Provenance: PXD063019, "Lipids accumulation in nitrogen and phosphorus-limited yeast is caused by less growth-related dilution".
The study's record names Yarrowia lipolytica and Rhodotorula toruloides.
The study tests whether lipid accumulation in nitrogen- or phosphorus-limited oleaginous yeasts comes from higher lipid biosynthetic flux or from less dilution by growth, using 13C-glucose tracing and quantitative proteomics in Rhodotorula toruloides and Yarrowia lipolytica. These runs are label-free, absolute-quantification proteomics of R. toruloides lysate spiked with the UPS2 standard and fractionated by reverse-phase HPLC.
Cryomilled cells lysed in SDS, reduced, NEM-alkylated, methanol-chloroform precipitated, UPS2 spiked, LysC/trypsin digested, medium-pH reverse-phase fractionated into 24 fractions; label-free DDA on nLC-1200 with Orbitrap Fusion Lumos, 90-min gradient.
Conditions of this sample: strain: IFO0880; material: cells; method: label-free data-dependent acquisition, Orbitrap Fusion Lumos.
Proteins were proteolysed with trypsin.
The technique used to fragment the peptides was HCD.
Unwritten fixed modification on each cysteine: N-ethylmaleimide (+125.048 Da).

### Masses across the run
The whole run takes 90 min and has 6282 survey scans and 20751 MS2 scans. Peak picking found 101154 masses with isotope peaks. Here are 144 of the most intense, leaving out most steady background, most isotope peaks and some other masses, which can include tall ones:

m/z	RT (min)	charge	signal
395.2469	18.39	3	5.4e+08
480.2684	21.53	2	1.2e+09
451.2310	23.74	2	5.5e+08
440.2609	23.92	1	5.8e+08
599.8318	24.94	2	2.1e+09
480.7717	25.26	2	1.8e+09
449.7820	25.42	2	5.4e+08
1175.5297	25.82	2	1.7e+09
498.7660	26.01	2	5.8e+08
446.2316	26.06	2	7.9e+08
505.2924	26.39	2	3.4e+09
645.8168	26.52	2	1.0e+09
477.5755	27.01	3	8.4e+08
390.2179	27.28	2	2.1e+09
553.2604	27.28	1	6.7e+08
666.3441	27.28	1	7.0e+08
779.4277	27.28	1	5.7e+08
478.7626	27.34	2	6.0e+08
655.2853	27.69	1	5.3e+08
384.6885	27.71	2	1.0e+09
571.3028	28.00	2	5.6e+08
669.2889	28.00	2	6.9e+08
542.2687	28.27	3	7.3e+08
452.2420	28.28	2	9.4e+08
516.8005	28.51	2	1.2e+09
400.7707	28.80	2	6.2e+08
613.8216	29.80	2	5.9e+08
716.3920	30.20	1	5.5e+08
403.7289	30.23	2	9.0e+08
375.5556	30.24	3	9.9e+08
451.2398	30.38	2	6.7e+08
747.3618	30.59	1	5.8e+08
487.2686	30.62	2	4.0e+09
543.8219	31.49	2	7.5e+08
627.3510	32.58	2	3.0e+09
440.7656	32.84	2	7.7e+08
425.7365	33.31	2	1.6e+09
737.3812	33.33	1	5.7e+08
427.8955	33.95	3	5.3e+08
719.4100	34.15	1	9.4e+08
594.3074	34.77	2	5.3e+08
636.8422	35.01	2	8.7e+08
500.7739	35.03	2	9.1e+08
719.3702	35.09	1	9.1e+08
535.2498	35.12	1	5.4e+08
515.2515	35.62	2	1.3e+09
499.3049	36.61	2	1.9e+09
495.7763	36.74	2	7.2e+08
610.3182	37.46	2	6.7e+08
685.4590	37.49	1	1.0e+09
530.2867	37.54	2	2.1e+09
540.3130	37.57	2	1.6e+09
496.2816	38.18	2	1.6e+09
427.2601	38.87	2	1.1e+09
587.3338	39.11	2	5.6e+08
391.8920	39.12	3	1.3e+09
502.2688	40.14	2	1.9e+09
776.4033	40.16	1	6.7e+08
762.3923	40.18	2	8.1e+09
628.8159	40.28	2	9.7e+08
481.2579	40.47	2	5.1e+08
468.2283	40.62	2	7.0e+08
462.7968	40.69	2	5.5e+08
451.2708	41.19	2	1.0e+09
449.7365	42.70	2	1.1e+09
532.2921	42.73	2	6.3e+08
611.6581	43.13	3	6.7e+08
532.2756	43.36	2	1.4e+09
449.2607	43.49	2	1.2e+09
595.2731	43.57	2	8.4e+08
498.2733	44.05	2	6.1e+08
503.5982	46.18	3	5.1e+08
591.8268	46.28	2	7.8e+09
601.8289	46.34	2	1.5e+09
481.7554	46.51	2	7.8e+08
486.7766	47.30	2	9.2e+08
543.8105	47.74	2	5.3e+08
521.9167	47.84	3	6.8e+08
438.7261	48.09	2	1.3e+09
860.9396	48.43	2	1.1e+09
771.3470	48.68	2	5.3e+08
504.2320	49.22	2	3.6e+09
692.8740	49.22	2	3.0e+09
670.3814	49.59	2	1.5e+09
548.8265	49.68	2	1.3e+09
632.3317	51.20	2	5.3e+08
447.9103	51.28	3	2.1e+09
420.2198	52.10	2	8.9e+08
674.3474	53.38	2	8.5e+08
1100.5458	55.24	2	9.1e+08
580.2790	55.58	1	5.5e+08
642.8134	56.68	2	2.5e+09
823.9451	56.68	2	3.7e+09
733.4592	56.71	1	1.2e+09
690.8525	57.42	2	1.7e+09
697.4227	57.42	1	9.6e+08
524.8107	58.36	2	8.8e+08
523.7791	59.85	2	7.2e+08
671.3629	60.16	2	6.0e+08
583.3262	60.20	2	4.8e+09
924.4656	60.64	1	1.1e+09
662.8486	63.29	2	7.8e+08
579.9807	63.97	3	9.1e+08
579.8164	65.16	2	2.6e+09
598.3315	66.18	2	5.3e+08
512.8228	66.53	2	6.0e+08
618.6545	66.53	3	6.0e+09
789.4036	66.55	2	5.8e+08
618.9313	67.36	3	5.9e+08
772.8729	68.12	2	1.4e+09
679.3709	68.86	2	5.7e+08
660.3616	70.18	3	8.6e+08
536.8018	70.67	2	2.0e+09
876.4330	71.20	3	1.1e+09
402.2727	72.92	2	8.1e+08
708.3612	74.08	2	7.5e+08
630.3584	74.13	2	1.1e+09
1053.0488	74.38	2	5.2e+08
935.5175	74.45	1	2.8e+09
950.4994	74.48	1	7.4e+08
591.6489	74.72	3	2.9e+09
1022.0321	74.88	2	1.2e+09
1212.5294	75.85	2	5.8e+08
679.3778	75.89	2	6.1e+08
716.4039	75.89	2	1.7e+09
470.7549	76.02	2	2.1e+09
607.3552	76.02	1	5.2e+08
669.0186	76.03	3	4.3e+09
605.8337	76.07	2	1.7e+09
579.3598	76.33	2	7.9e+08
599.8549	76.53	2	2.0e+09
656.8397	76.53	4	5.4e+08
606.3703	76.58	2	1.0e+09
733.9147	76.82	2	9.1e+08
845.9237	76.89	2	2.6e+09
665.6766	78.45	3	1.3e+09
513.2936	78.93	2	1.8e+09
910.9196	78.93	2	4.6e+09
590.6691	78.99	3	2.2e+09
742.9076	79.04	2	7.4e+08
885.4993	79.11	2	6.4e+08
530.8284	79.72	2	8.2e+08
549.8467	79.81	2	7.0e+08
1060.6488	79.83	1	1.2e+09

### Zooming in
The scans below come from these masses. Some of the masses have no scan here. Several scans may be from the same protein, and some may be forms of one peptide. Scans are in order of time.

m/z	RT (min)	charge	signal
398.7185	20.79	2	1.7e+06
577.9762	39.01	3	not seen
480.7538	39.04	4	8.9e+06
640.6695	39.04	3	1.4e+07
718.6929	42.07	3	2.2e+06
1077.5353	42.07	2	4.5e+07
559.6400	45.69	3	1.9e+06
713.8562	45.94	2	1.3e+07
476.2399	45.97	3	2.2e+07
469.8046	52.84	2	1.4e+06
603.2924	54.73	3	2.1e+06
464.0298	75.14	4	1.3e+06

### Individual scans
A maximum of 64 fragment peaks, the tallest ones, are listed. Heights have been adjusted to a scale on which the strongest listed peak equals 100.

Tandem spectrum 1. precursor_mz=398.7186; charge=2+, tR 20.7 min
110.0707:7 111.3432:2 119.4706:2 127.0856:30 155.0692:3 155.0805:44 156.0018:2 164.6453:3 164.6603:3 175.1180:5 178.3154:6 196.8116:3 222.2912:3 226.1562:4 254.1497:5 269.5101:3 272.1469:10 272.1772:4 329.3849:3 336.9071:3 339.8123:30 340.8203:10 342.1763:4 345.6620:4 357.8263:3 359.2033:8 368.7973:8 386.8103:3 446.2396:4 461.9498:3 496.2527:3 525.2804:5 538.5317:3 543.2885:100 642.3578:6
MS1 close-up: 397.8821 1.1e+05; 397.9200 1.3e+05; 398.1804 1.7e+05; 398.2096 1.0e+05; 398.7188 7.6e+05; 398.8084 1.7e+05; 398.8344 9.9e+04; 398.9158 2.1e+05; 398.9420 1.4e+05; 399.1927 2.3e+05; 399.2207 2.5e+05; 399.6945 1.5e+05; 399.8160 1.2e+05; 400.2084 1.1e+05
Ranking:
1) GPVPSPSR (0.99)
Matched peaks:
110.0707 7 ?
111.3432 2 ?
119.4706 2 ?
127.0856 30 a2
155.0692 3 ?
155.0805 44 b2
156.0018 2 ?
164.6453 3 ?
164.6603 3 ?
175.1180 5 y1
178.3154 6 ?
196.8116 3 ?
222.2912 3 ?
226.1562 4 a3
254.1497 5 b3
269.5101 3 ?
272.1469 10 y5^2
272.1772 4 ?
329.3849 3 ?
336.9071 3 ?
339.8123 30 ?
340.8203 10 ?
342.1763 4 y3-NH3
345.6620 4 ?
357.8263 3 ?
359.2033 8 y3
368.7973 8 ?
386.8103 3 ?
446.2396 4 y4
461.9498 3 ?
496.2527 3 ?
525.2804 5 y5-H2O
538.5317 3 ?
543.2885 100 y5
642.3578 6 y6

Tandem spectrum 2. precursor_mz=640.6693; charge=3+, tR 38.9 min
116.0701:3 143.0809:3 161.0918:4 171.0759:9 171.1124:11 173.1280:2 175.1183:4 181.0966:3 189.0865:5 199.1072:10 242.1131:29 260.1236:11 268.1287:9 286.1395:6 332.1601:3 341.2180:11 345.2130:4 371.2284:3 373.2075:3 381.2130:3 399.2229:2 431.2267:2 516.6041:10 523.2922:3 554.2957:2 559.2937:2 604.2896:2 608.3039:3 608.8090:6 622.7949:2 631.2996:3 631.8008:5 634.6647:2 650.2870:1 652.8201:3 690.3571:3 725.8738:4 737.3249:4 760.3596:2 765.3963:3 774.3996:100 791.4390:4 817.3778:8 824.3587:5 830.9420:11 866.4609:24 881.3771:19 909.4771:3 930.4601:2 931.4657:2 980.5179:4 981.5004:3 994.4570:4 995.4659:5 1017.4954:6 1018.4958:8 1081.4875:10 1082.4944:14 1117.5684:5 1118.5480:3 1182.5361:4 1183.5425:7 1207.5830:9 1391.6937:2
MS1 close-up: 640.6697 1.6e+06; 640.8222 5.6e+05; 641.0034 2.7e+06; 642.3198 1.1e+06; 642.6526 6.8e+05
Ranking:
1) STALPAYVHAGREPEPPK (0.99)
Matched peaks:
116.0701 3 ?
143.0809 3 ?
161.0918 4 a2
171.0759 9 b2-H2O
171.1124 11 y3^2
173.1280 2 ?
175.1183 4 ?
181.0966 3 ?
189.0865 5 b2
199.1072 10 ?
242.1131 29 b3-H2O
260.1236 11 b3
268.1287 9 ?
286.1395 6 ?
332.1601 3 PAY internal
341.2180 11 y3
345.2130 4 a4
371.2284 3 ?
373.2075 3 b4
381.2130 3 ?
399.2229 2 ?
431.2267 2 PAYV internal
516.6041 10 ?
523.2922 3 ?
554.2957 2 y15^3
559.2937 2 y10^2
604.2896 2 ?
608.3039 3 ?
608.8090 6 ?
622.7949 2 ?
631.2996 3 ?
631.8008 5 ?
634.6647 2 precursor-H2O^3
650.2870 1 ?
652.8201 3 ?
690.3571 3 y12^2
725.8738 4 b14^2
737.3249 4 ?
760.3596 2 ?
765.3963 3 y14-H2O^2
774.3996 100 y14^2
791.4390 4 ?
817.3778 8 ?
824.3587 5 ?
830.9420 11 y15^2
866.4609 24 y16^2
881.3771 19 ?
909.4771 3 y8
930.4601 2 ?
931.4657 2 ?
980.5179 4 y9
981.5004 3 ?
994.4570 4 ?
995.4659 5 ?
1017.4954 6 ?
1018.4958 8 ?
1081.4875 10 ?
1082.4944 14 ?
1117.5684 5 y10
1118.5480 3 ?
1182.5361 4 ?
1183.5425 7 ?
1207.5830 9 ?
1391.6937 2 ?

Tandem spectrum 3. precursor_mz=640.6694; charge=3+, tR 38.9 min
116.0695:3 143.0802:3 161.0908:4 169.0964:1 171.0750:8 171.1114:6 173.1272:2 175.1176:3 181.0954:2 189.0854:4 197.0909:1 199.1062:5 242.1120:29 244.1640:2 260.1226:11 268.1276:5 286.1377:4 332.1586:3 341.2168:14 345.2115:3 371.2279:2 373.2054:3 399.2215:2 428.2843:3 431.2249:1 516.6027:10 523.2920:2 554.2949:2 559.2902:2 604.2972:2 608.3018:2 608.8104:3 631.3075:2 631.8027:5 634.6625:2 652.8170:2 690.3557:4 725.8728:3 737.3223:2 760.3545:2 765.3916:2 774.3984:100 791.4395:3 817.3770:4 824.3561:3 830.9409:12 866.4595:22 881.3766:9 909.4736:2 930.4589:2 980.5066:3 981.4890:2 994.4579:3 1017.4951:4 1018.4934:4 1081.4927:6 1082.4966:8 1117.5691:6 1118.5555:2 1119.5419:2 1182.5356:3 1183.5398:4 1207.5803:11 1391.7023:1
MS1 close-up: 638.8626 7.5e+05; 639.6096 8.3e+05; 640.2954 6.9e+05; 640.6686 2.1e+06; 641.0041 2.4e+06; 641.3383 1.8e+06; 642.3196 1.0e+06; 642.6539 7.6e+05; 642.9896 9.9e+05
Same precursor as scan 2 and at about the same time. Recurring here: that scan's y9, y10, y10^2, y12^2, y14^2, y15^2, y15^3 and y16^2.
Ranking:
1) STALPAYVHAGREPEPPK (0.99)
Matched peaks:
116.0695 3 ?
143.0802 3 ?
161.0908 4 a2
169.0964 1 PA internal
171.0750 8 b2-H2O
171.1114 6 y3^2
173.1272 2 ?
175.1176 3 ?
181.0954 2 ?
189.0854 4 b2
197.0909 1 ?
199.1062 5 ?
242.1120 29 b3-H2O
244.1640 2 y2
260.1226 11 b3
268.1276 5 ?
286.1377 4 ?
332.1586 3 PAY internal
341.2168 14 y3
345.2115 3 a4
371.2279 2 ?
373.2054 3 b4
399.2215 2 ?
428.2843 3 ?
431.2249 1 PAYV internal
516.6027 10 ?
523.2920 2 ?
554.2949 2 y15^3
559.2902 2 y10^2
604.2972 2 ?
608.3018 2 ?
608.8104 3 ?
631.3075 2 ?
631.8027 5 ?
634.6625 2 precursor-H2O^3
652.8170 2 ?
690.3557 4 y12^2
725.8728 3 b14^2
737.3223 2 ?
760.3545 2 ?
765.3916 2 y14-H2O^2
774.3984 100 y14^2
791.4395 3 ?
817.3770 4 ?
824.3561 3 ?
830.9409 12 y15^2
866.4595 22 y16^2
881.3766 9 ?
909.4736 2 y8
930.4589 2 ?
980.5066 3 y9
981.4890 2 ?
994.4579 3 ?
1017.4951 4 ?
1018.4934 4 ?
1081.4927 6 ?
1082.4966 8 ?
1117.5691 6 y10
1118.5555 2 ?
1119.5419 2 ?
1182.5356 3 ?
1183.5398 4 ?
1207.5803 11 ?
1391.7023 1 ?

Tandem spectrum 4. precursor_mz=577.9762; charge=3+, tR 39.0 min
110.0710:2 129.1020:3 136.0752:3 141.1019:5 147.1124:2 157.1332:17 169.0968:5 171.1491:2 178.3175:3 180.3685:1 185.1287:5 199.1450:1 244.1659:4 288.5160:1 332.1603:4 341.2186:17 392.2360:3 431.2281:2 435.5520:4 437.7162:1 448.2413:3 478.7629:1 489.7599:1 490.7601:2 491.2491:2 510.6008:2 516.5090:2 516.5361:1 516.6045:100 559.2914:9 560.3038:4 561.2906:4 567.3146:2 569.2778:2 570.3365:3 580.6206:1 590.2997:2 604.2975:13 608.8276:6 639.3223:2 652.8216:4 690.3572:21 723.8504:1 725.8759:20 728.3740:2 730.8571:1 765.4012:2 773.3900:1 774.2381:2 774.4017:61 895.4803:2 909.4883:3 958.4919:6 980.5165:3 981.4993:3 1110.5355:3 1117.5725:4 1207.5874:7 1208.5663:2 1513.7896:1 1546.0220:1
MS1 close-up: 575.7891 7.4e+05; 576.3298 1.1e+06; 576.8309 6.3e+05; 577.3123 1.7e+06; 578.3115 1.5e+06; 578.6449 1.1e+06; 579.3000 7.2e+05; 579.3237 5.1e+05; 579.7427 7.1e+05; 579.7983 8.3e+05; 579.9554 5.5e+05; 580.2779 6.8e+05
Compared with scan 2, this peptide measures about 188.08 Da lighter. Recurring here: that scan's y3, y9, y10, y10^2, y12^2 and y14^2. Shifted by that mass: scan 2's b4 to 185.1287 (b2 here).
Ranking:
1) ALPAYVHAGREPEPPK (0.99)
Matched peaks:
110.0710 2 immonium H
129.1020 3 y1-H2O
136.0752 3 immonium Y
141.1019 5 PA-CO internal
147.1124 2 y1
157.1332 17 a2
169.0968 5 PA internal
171.1491 2 ?
178.3175 3 ?
180.3685 1 ?
185.1287 5 b2
199.1450 1 ?
244.1659 4 y2
288.5160 1 ?
332.1603 4 PAY internal
341.2186 17 y3
392.2360 3 ?
431.2281 2 PAYV internal
435.5520 4 ?
437.7162 1 ?
448.2413 3 ?
478.7629 1 ?
489.7599 1 ?
490.7601 2 y9^2
491.2491 2 ?
510.6008 2 ?
516.5090 2 ?
516.5361 1 ?
516.6045 100 y14^3
559.2914 9 y10^2
560.3038 4 ?
561.2906 4 ?
567.3146 2 y5
569.2778 2 ?
570.3365 3 ?
580.6206 1 ?
590.2997 2 ?
604.2975 13 ?
608.8276 6 y11^2
639.3223 2 PAYVHA internal
652.8216 4 ?
690.3572 21 y12^2
723.8504 1 ?
725.8759 20 y13^2
728.3740 2 ?
730.8571 1 ?
765.4012 2 y14-H2O^2
773.3900 1 ?
774.2381 2 ?
774.4017 61 y14^2
895.4803 2 ?
909.4883 3 ?
958.4919 6 ?
980.5165 3 y9
981.4993 3 ?
1110.5355 3 ?
1117.5725 4 y10
1207.5874 7 ?
1208.5663 2 ?
1513.7896 1 ?
1546.0220 1 ?

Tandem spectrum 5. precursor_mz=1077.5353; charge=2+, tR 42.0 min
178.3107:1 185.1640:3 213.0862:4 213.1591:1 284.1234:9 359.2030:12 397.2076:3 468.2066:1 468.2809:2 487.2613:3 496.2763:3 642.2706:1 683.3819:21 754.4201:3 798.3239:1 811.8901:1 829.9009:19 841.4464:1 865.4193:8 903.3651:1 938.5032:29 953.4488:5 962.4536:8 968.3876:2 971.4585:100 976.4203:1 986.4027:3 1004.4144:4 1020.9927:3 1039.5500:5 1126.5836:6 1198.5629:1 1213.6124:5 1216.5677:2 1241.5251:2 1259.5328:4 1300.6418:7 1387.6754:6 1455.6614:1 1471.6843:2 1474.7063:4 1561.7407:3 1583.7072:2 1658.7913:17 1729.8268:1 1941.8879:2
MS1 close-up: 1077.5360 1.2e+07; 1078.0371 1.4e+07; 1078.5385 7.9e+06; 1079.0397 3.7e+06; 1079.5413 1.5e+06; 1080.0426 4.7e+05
Ranking:
1) LVPDAPSSSSSSTPSAPVQPSR (0.99)
Matched peaks:
178.3107 1 ?
185.1640 3 a2
213.0862 4 PD internal
213.1591 1 b2
284.1234 9 PDA internal
359.2030 12 y3
397.2076 3 ?
468.2066 1 PDAPS internal
468.2809 2 a5
487.2613 3 y4
496.2763 3 b5
642.2706 1 ?
683.3819 21 y6
754.4201 3 y7
798.3239 1 ?
811.8901 1 ?
829.9009 19 y17^2
841.4464 1 y8
865.4193 8 y18^2
903.3651 1 ?
938.5032 29 y9
953.4488 5 ?
962.4536 8 y20-H2O^2
968.3876 2 ?
971.4585 100 y20^2
976.4203 1 ?
986.4027 3 ?
1004.4144 4 ?
1020.9927 3 y21^2
1039.5500 5 y10
1126.5836 6 y11
1198.5629 1 b13-H2O
1213.6124 5 y12
1216.5677 2 b13
1241.5251 2 ?
1259.5328 4 ?
1300.6418 7 y13
1387.6754 6 y14
1455.6614 1 ?
1471.6843 2 b16
1474.7063 4 y15
1561.7407 3 y16
1583.7072 2 ?
1658.7913 17 y17
1729.8268 1 y18
1941.8879 2 ?

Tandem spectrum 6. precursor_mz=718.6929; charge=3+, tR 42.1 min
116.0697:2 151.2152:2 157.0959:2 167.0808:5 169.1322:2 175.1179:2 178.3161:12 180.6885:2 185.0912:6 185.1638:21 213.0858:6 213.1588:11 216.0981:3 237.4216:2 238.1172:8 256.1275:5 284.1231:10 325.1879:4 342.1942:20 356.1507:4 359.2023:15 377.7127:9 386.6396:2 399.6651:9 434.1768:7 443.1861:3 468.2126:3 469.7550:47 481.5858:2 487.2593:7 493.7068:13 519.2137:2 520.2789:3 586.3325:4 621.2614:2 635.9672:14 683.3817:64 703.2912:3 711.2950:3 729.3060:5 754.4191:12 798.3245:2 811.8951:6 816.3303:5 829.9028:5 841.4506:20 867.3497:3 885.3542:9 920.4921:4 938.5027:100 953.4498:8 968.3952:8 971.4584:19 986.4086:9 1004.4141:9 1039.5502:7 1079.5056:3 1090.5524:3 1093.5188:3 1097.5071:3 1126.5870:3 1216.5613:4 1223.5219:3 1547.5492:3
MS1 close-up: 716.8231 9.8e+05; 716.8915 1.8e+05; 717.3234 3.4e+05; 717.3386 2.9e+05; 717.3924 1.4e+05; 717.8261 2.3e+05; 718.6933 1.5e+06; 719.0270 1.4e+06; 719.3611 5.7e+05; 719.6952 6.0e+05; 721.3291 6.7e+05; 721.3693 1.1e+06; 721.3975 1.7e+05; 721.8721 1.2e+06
Same neutral mass as scan 5, in a different charge state and at about the same time. Shared peaks include scan 5's y6, y7, y8, y9, y10, y11, y17^2 and y20^2.
Ranking:
1) LVPDAPSSSSSSTPSAPVQPSR (0.99)
Matched peaks:
116.0697 2 ?
151.2152 2 ?
157.0959 2 PS-CO internal
167.0808 5 PS-H2O internal
169.1322 2 ?
175.1179 2 y1
178.3161 12 ?
180.6885 2 ?
185.0912 6 PS internal
185.1638 21 a2
213.0858 6 PD internal
213.1588 11 b2
216.0981 3 ?
237.4216 2 ?
238.1172 8 APS-H2O internal
256.1275 5 APS internal
284.1231 10 PDA internal
325.1879 4 PVQ internal
342.1942 20 y6^2
356.1507 4 ?
359.2023 15 y3
377.7127 9 y7^2
386.6396 2 ?
399.6651 9 ?
434.1768 7 ?
443.1861 3 ?
468.2126 3 ?
469.7550 47 y9^2
481.5858 2 ?
487.2593 7 y4
493.7068 13 ?
519.2137 2 ?
520.2789 3 y10^2
586.3325 4 y5
621.2614 2 ?
635.9672 14 ?
683.3817 64 y6
703.2912 3 ?
711.2950 3 ?
729.3060 5 ?
754.4191 12 y7
798.3245 2 ?
811.8951 6 ?
816.3303 5 ?
829.9028 5 y17^2
841.4506 20 y8
867.3497 3 ?
885.3542 9 ?
920.4921 4 y9-H2O
938.5027 100 y9
953.4498 8 ?
968.3952 8 ?
971.4584 19 y20^2
986.4086 9 ?
1004.4141 9 ?
1039.5502 7 y10
1079.5056 3 ?
1090.5524 3 ?
1093.5188 3 ?
1097.5071 3 b12-H2O
1126.5870 3 y11
1216.5613 4 b13
1223.5219 3 ?
1547.5492 3 ?

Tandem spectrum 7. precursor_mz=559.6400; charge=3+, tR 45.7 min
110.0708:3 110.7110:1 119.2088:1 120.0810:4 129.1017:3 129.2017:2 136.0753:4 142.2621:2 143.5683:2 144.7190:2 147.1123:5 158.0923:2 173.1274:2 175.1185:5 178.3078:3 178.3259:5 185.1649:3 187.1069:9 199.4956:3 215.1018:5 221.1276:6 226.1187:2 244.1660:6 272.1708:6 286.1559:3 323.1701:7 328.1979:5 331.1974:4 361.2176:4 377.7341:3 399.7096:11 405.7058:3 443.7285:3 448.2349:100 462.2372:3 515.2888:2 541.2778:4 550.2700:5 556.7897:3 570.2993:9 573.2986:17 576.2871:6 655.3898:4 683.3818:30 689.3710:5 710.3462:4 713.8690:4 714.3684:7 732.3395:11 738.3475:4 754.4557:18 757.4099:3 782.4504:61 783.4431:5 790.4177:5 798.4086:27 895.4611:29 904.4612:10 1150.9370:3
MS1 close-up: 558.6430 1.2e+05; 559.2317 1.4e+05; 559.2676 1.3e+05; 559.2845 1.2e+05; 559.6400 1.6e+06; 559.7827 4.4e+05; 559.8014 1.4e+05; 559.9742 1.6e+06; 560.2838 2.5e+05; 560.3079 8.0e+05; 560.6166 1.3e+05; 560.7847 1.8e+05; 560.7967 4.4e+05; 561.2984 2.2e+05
Ranking:
1) GLRGDAIVPPQPDSVR (0.90)
Matched peaks:
110.0708 3 ?
110.7110 1 ?
119.2088 1 ?
120.0810 4 ?
129.1017 3 ?
129.2017 2 ?
136.0753 4 ?
142.2621 2 ?
143.5683 2 ?
144.7190 2 ?
147.1123 5 ?
158.0923 2 y1-NH3
173.1274 2 ?
175.1185 5 y1
178.3078 3 ?
178.3259 5 ?
185.1649 3 ?
187.1069 9 SV internal
199.4956 3 ?
215.1018 5 ?
221.1276 6 ?
226.1187 2 PQ internal
244.1660 6 ?
272.1708 6 ?
286.1559 3 ?
323.1701 7 PPQ internal
328.1979 5 ?
331.1974 4 ?
361.2176 4 y3
377.7341 3 ?
399.7096 11 y7^2
405.7058 3 ?
443.7285 3 ?
448.2349 100 y8^2
462.2372 3 ?
515.2888 2 ?
541.2778 4 ?
550.2700 5 ?
556.7897 3 ?
570.2993 9 b6
573.2986 17 y5
576.2871 6 ?
655.3898 4 a7
683.3818 30 b7
689.3710 5 ?
710.3462 4 ?
713.8690 4 ?
714.3684 7 ?
732.3395 11 ?
738.3475 4 ?
754.4557 18 a8
757.4099 3 ?
782.4504 61 b8
783.4431 5 ?
790.4177 5 ?
798.4086 27 y7
895.4611 29 y8
904.4612 10 ?
1150.9370 3 ?

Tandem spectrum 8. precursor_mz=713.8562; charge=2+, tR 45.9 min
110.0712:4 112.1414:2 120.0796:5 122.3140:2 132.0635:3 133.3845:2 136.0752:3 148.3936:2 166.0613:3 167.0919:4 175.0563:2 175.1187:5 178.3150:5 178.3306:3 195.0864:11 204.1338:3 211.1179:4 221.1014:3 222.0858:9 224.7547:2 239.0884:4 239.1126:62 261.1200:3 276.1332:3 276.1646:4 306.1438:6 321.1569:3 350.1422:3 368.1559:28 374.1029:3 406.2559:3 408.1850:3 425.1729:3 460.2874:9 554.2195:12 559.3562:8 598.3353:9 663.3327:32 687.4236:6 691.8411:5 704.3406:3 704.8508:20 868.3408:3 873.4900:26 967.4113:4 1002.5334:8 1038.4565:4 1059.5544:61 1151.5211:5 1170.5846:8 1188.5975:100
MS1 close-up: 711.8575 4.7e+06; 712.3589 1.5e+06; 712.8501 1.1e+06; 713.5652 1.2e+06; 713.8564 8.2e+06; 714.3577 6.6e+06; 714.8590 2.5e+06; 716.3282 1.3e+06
Ranking:
1) THEGEWQVALTR (0.99)
Matched peaks:
110.0712 4 immonium H
112.1414 2 ?
120.0796 5 ?
122.3140 2 ?
132.0635 3 ?
133.3845 2 ?
136.0752 3 ?
148.3936 2 ?
166.0613 3 ?
167.0919 4 ?
175.0563 2 ?
175.1187 5 y1
178.3150 5 ?
178.3306 3 ?
195.0864 11 ?
204.1338 3 ?
211.1179 4 a2
221.1014 3 b2-H2O
222.0858 9 ?
224.7547 2 ?
239.0884 4 ?
239.1126 62 b2
261.1200 3 ?
276.1332 3 ?
276.1646 4 y2
306.1438 6 ?
321.1569 3 ?
350.1422 3 b3-H2O
368.1559 28 b3
374.1029 3 ?
406.2559 3 ?
408.1850 3 ?
425.1729 3 b4
460.2874 9 y4
554.2195 12 b5
559.3562 8 y5
598.3353 9 ?
663.3327 32 y11^2
687.4236 6 ?
691.8411 5 ?
704.3406 3 ?
704.8508 20 precursor-H2O^2
868.3408 3 ?
873.4900 26 y7
967.4113 4 b8
1002.5334 8 y8
1038.4565 4 b9
1059.5544 61 y9
1151.5211 5 ?
1170.5846 8 y10-H2O
1188.5975 100 y10

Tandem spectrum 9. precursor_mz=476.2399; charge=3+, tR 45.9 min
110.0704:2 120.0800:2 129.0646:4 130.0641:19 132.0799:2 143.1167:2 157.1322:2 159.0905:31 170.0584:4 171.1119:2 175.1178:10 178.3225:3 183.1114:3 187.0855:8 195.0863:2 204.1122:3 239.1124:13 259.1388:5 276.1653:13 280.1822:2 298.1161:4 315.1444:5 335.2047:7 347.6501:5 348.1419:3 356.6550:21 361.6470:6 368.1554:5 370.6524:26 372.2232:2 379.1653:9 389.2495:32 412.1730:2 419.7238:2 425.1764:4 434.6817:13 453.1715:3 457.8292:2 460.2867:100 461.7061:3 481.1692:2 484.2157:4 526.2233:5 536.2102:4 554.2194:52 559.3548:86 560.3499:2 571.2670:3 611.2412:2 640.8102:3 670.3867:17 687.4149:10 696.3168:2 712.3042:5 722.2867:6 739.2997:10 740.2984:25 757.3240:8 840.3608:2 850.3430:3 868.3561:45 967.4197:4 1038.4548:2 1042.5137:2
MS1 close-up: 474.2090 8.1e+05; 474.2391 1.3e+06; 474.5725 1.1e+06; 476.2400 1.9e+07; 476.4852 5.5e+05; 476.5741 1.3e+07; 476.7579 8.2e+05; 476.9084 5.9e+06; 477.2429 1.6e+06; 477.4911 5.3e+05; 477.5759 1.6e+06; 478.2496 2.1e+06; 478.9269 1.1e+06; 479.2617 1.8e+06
Same neutral mass as scan 8, in a different charge state and at about the same time. Recurring here: scan 8's b4, b5, b8, b9, y1, y2, y4 and y5.
Ranking:
1) THEGEWQVALTR (0.99)
Matched peaks:
110.0704 2 immonium H
120.0800 2 ?
129.0646 4 ?
130.0641 19 ?
132.0799 2 ?
143.1167 2 VA-CO internal
157.1322 2 ?
159.0905 31 immonium W
170.0584 4 ?
171.1119 2 VA internal
175.1178 10 y1
178.3225 3 ?
183.1114 3 ?
187.0855 8 ?
195.0863 2 ?
204.1122 3 ?
239.1124 13 b2
259.1388 5 y2-NH3
276.1653 13 y2
280.1822 2 y5^2
298.1161 4 ?
315.1444 5 WQ internal
335.2047 7 y6-H2O^2
347.6501 5 ?
348.1419 3 ?
356.6550 21 ?
361.6470 6 b6-H2O^2
368.1554 5 b3
370.6524 26 b6^2
372.2232 2 y3-NH3
379.1653 9 ?
389.2495 32 y3
412.1730 2 ?
419.7238 2 ?
425.1764 4 b4
434.6817 13 b7^2
453.1715 3 HEGE internal
457.8292 2 ?
460.2867 100 y4
461.7061 3 ?
481.1692 2 ?
484.2157 4 b8^2
526.2233 5 a5
536.2102 4 b5-H2O
554.2194 52 b5
559.3548 86 y5
560.3499 2 ?
571.2670 3 ?
611.2412 2 ?
640.8102 3 ?
670.3867 17 y6-NH3
687.4149 10 y6
696.3168 2 ?
712.3042 5 a6
722.2867 6 b6-H2O
739.2997 10 ?
740.2984 25 b6
757.3240 8 ?
840.3608 2 a7
850.3430 3 b7-H2O
868.3561 45 b7
967.4197 4 b8
1038.4548 2 b9
1042.5137 2 ?

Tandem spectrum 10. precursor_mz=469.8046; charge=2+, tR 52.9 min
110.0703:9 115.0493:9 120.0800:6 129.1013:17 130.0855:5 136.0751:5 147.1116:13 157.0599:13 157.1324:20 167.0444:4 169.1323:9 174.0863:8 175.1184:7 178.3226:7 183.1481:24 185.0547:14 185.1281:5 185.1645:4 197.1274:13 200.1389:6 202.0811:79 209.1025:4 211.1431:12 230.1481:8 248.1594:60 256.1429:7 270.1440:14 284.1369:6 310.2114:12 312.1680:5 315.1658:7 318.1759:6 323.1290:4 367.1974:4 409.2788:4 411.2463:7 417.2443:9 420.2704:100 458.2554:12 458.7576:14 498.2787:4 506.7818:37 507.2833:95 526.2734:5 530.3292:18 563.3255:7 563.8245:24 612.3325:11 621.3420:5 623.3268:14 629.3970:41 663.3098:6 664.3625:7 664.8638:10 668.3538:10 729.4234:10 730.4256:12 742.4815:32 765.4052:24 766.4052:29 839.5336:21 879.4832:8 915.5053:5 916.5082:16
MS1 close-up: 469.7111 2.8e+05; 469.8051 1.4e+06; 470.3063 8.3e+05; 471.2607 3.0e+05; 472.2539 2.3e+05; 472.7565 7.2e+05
Ranking:
1) VPIVLVGNK (0.80)
2) VPLVLVGNK (0.20)
Matched peaks (best match):
110.0703 9 ?
115.0493 9 ?
120.0800 6 ?
129.1013 17 y1-H2O
130.0855 5 y1-NH3
136.0751 5 ?
147.1116 13 y1
157.0599 13 ?
157.1324 20 ?
167.0444 4 ?
169.1323 9 a2
174.0863 8 ?
175.1184 7 ?
178.3226 7 ?
183.1481 24 ?
185.0547 14 ?
185.1281 5 ?
185.1645 4 ?
197.1274 13 b2
200.1389 6 ?
202.0811 79 ?
209.1025 4 ?
211.1431 12 ?
230.1481 8 ?
248.1594 60 ?
256.1429 7 ?
270.1440 14 ?
284.1369 6 ?
310.2114 12 b3
312.1680 5 ?
315.1658 7 ?
318.1759 6 y3
323.1290 4 ?
367.1974 4 ?
409.2788 4 b4
411.2463 7 ?
417.2443 9 y4
420.2704 100 y8^2
458.2554 12 ?
458.7576 14 ?
498.2787 4 ?
506.7818 37 ?
507.2833 95 ?
526.2734 5 ?
530.3292 18 y5
563.3255 7 ?
563.8245 24 ?
612.3325 11 ?
621.3420 5 ?
623.3268 14 ?
629.3970 41 y6
663.3098 6 ?
664.3625 7 ?
664.8638 10 ?
668.3538 10 ?
729.4234 10 ?
730.4256 12 ?
742.4815 32 y7
765.4052 24 ?
766.4052 29 ?
839.5336 21 y8
879.4832 8 ?
915.5053 5 ?
916.5082 16 ?

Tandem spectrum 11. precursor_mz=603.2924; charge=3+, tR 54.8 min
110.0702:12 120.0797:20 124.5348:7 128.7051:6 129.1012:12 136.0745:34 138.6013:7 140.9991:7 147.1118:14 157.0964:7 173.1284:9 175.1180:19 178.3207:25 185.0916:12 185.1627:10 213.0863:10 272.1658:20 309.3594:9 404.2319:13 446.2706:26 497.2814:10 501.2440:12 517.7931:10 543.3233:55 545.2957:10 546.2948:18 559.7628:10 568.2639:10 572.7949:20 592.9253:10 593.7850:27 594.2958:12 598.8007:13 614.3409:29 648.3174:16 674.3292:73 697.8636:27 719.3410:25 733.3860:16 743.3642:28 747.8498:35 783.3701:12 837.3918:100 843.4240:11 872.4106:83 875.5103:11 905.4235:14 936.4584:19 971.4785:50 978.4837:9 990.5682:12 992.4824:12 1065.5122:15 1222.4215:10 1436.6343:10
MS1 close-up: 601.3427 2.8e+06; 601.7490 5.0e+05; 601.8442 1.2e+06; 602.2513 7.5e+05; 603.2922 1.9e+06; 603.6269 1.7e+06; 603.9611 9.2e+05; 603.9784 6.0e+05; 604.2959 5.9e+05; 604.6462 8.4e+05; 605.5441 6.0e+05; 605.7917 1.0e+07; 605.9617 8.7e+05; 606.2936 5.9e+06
Ranking:
1) TRENLEEVYCTAVR (0.99)
Matched peaks:
110.0702 12 ?
120.0797 20 ?
124.5348 7 ?
128.7051 6 ?
129.1012 12 ?
136.0745 34 immonium Y
138.6013 7 ?
140.9991 7 ?
147.1118 14 ?
157.0964 7 ?
173.1284 9 ?
175.1180 19 y1
178.3207 25 ?
185.0916 12 ?
185.1627 10 ?
213.0863 10 ?
272.1658 20 ?
309.3594 9 ?
404.2319 13 ?
446.2706 26 y4
497.2814 10 ?
501.2440 12 b4
517.7931 10 ?
543.3233 55 ?
545.2957 10 ?
546.2948 18 ?
559.7628 10 ?
568.2639 10 ?
572.7949 20 ?
592.9253 10 ?
593.7850 27 ?
594.2958 12 ?
598.8007 13 ?
614.3409 29 ?
648.3174 16 ?
674.3292 73 y5
697.8636 27 ?
719.3410 25 ?
733.3860 16 ?
743.3642 28 b6
747.8498 35 ?
783.3701 12 ?
837.3918 100 y6
843.4240 11 ?
872.4106 83 b7
875.5103 11 ?
905.4235 14 ?
936.4584 19 y7
971.4785 50 b8
978.4837 9 ?
990.5682 12 ?
992.4824 12 ?
1065.5122 15 y8
1222.4215 10 ?
1436.6343 10 ?

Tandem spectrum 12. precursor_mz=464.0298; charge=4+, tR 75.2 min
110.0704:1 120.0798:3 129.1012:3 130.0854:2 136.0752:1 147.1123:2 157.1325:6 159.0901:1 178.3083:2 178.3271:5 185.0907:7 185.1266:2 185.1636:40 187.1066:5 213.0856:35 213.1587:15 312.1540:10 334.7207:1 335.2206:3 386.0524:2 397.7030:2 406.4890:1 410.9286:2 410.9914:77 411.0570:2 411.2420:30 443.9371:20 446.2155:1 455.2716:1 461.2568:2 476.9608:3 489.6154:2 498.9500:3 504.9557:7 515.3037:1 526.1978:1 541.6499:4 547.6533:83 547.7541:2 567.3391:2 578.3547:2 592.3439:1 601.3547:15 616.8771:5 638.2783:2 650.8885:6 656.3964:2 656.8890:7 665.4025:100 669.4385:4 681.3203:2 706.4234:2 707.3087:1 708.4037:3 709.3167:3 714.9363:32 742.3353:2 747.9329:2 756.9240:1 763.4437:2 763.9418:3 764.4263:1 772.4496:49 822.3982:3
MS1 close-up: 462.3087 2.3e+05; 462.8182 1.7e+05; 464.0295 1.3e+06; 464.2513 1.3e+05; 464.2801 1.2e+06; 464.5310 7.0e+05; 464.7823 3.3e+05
Ranking:
1) LVPDVPVFREALRTIK (0.90)
Matched peaks:
110.0704 1 ?
120.0798 3 immonium F
129.1012 3 y1-H2O
130.0854 2 y1-NH3
136.0752 1 ?
147.1123 2 y1
157.1325 6 AL-CO internal
159.0901 1 ?
178.3083 2 ?
178.3271 5 ?
185.0907 7 PD-CO internal
185.1266 2 AL internal
185.1636 40 a2
187.1066 5 ?
213.0856 35 PD internal
213.1587 15 b2
312.1540 10 VPD internal
334.7207 1 ?
335.2206 3 ?
386.0524 2 ?
397.7030 2 ?
406.4890 1 ?
410.9286 2 ?
410.9914 77 y14^4
411.0570 2 ?
411.2420 30 y14^4 iso1
443.9371 20 y11^3
446.2155 1 ?
455.2716 1 ?
461.2568 2 ?
476.9608 3 y12^3
489.6154 2 ?
498.9500 3 ?
504.9557 7 ?
515.3037 1 y13^3
526.1978 1 ?
541.6499 4 ?
547.6533 83 y14^3
547.7541 2 ?
567.3391 2 y9^2
578.3547 2 ?
592.3439 1 ?
601.3547 15 ?
616.8771 5 y10^2
638.2783 2 ?
650.8885 6 ?
656.3964 2 y11-H2O^2
656.8890 7 y11-NH3^2
665.4025 100 y11^2
669.4385 4 ?
681.3203 2 ?
706.4234 2 y12-NH3^2
707.3087 1 ?
708.4037 3 ?
709.3167 3 ?
714.9363 32 y12^2
742.3353 2 ?
747.9329 2 ?
756.9240 1 ?
763.4437 2 y13-H2O^2
763.9418 3 y13-NH3^2
764.4263 1 ?
772.4496 49 y13^2
822.3982 3 ?

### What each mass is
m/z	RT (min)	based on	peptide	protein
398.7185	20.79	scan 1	GPVPSPSR	Proteophosphoglycan 5 (A0A2T0AFM0)
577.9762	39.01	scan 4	ALPAYVHAGREPEPPK	Poly(A) polymerase (A0A0K3CPF2)
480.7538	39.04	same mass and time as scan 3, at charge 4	STALPAYVHAGREPEPPK	Poly(A) polymerase (A0A0K3CPF2)
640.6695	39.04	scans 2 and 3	STALPAYVHAGREPEPPK	Poly(A) polymerase (A0A0K3CPF2)
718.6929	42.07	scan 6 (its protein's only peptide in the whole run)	LVPDAPSSSSSSTPSAPVQPSR	NECAP PHear domain-containing protein (A0A0K3C762) (rests on one peptide)
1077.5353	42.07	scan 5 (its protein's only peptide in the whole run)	LVPDAPSSSSSSTPSAPVQPSR	NECAP PHear domain-containing protein (A0A0K3C762) (rests on one peptide)
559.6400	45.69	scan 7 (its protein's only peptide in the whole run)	GLRGDAIVPPQPDSVR	BY PROTMAP: gi|342319478|gb|EGU11426.1| Proteophosphoglycan ppg4 [Rhodotorula glutinis ATCC 204091] (A0A0K3CN67) (rests on one peptide)
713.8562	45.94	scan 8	THEGEWQVALTR	Proteophosphoglycan 5 (A0A2T0AFM0)
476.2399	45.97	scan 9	THEGEWQVALTR	Proteophosphoglycan 5 (A0A2T0AFM0)
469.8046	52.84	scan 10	VPIVLVGNK (I or L uncertain)	small monomeric GTPase (A0A061AMD2)
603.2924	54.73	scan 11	TRENLEEVYCTAVR	small monomeric GTPase (A0A061AMD2)
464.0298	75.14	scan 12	LVPDVPVFREALRTIK	Poly(A) polymerase (A0A0K3CPF2)

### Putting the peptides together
- Scans 1, 8 and 9: 2 peptides of Proteophosphoglycan 5 (AAT19DRAFT_12216, A0A2T0AFM0). These scans cover residues 2-9 and 258-269 of its 299 residues.
- Scans 2, 3, 4 and 12: 3 peptides of Poly(A) polymerase (FGENESH: predicted gene_9.278, A0A0K3CPF2). These scans cover residues 199-214 and 524-541 of its 703 residues.
- Scans 10 and 11: 2 peptides of small monomeric GTPase (AAT19DRAFT_11704, A0A061AMD2). These scans cover residues 109-117 and 149-162 of its 188 residues.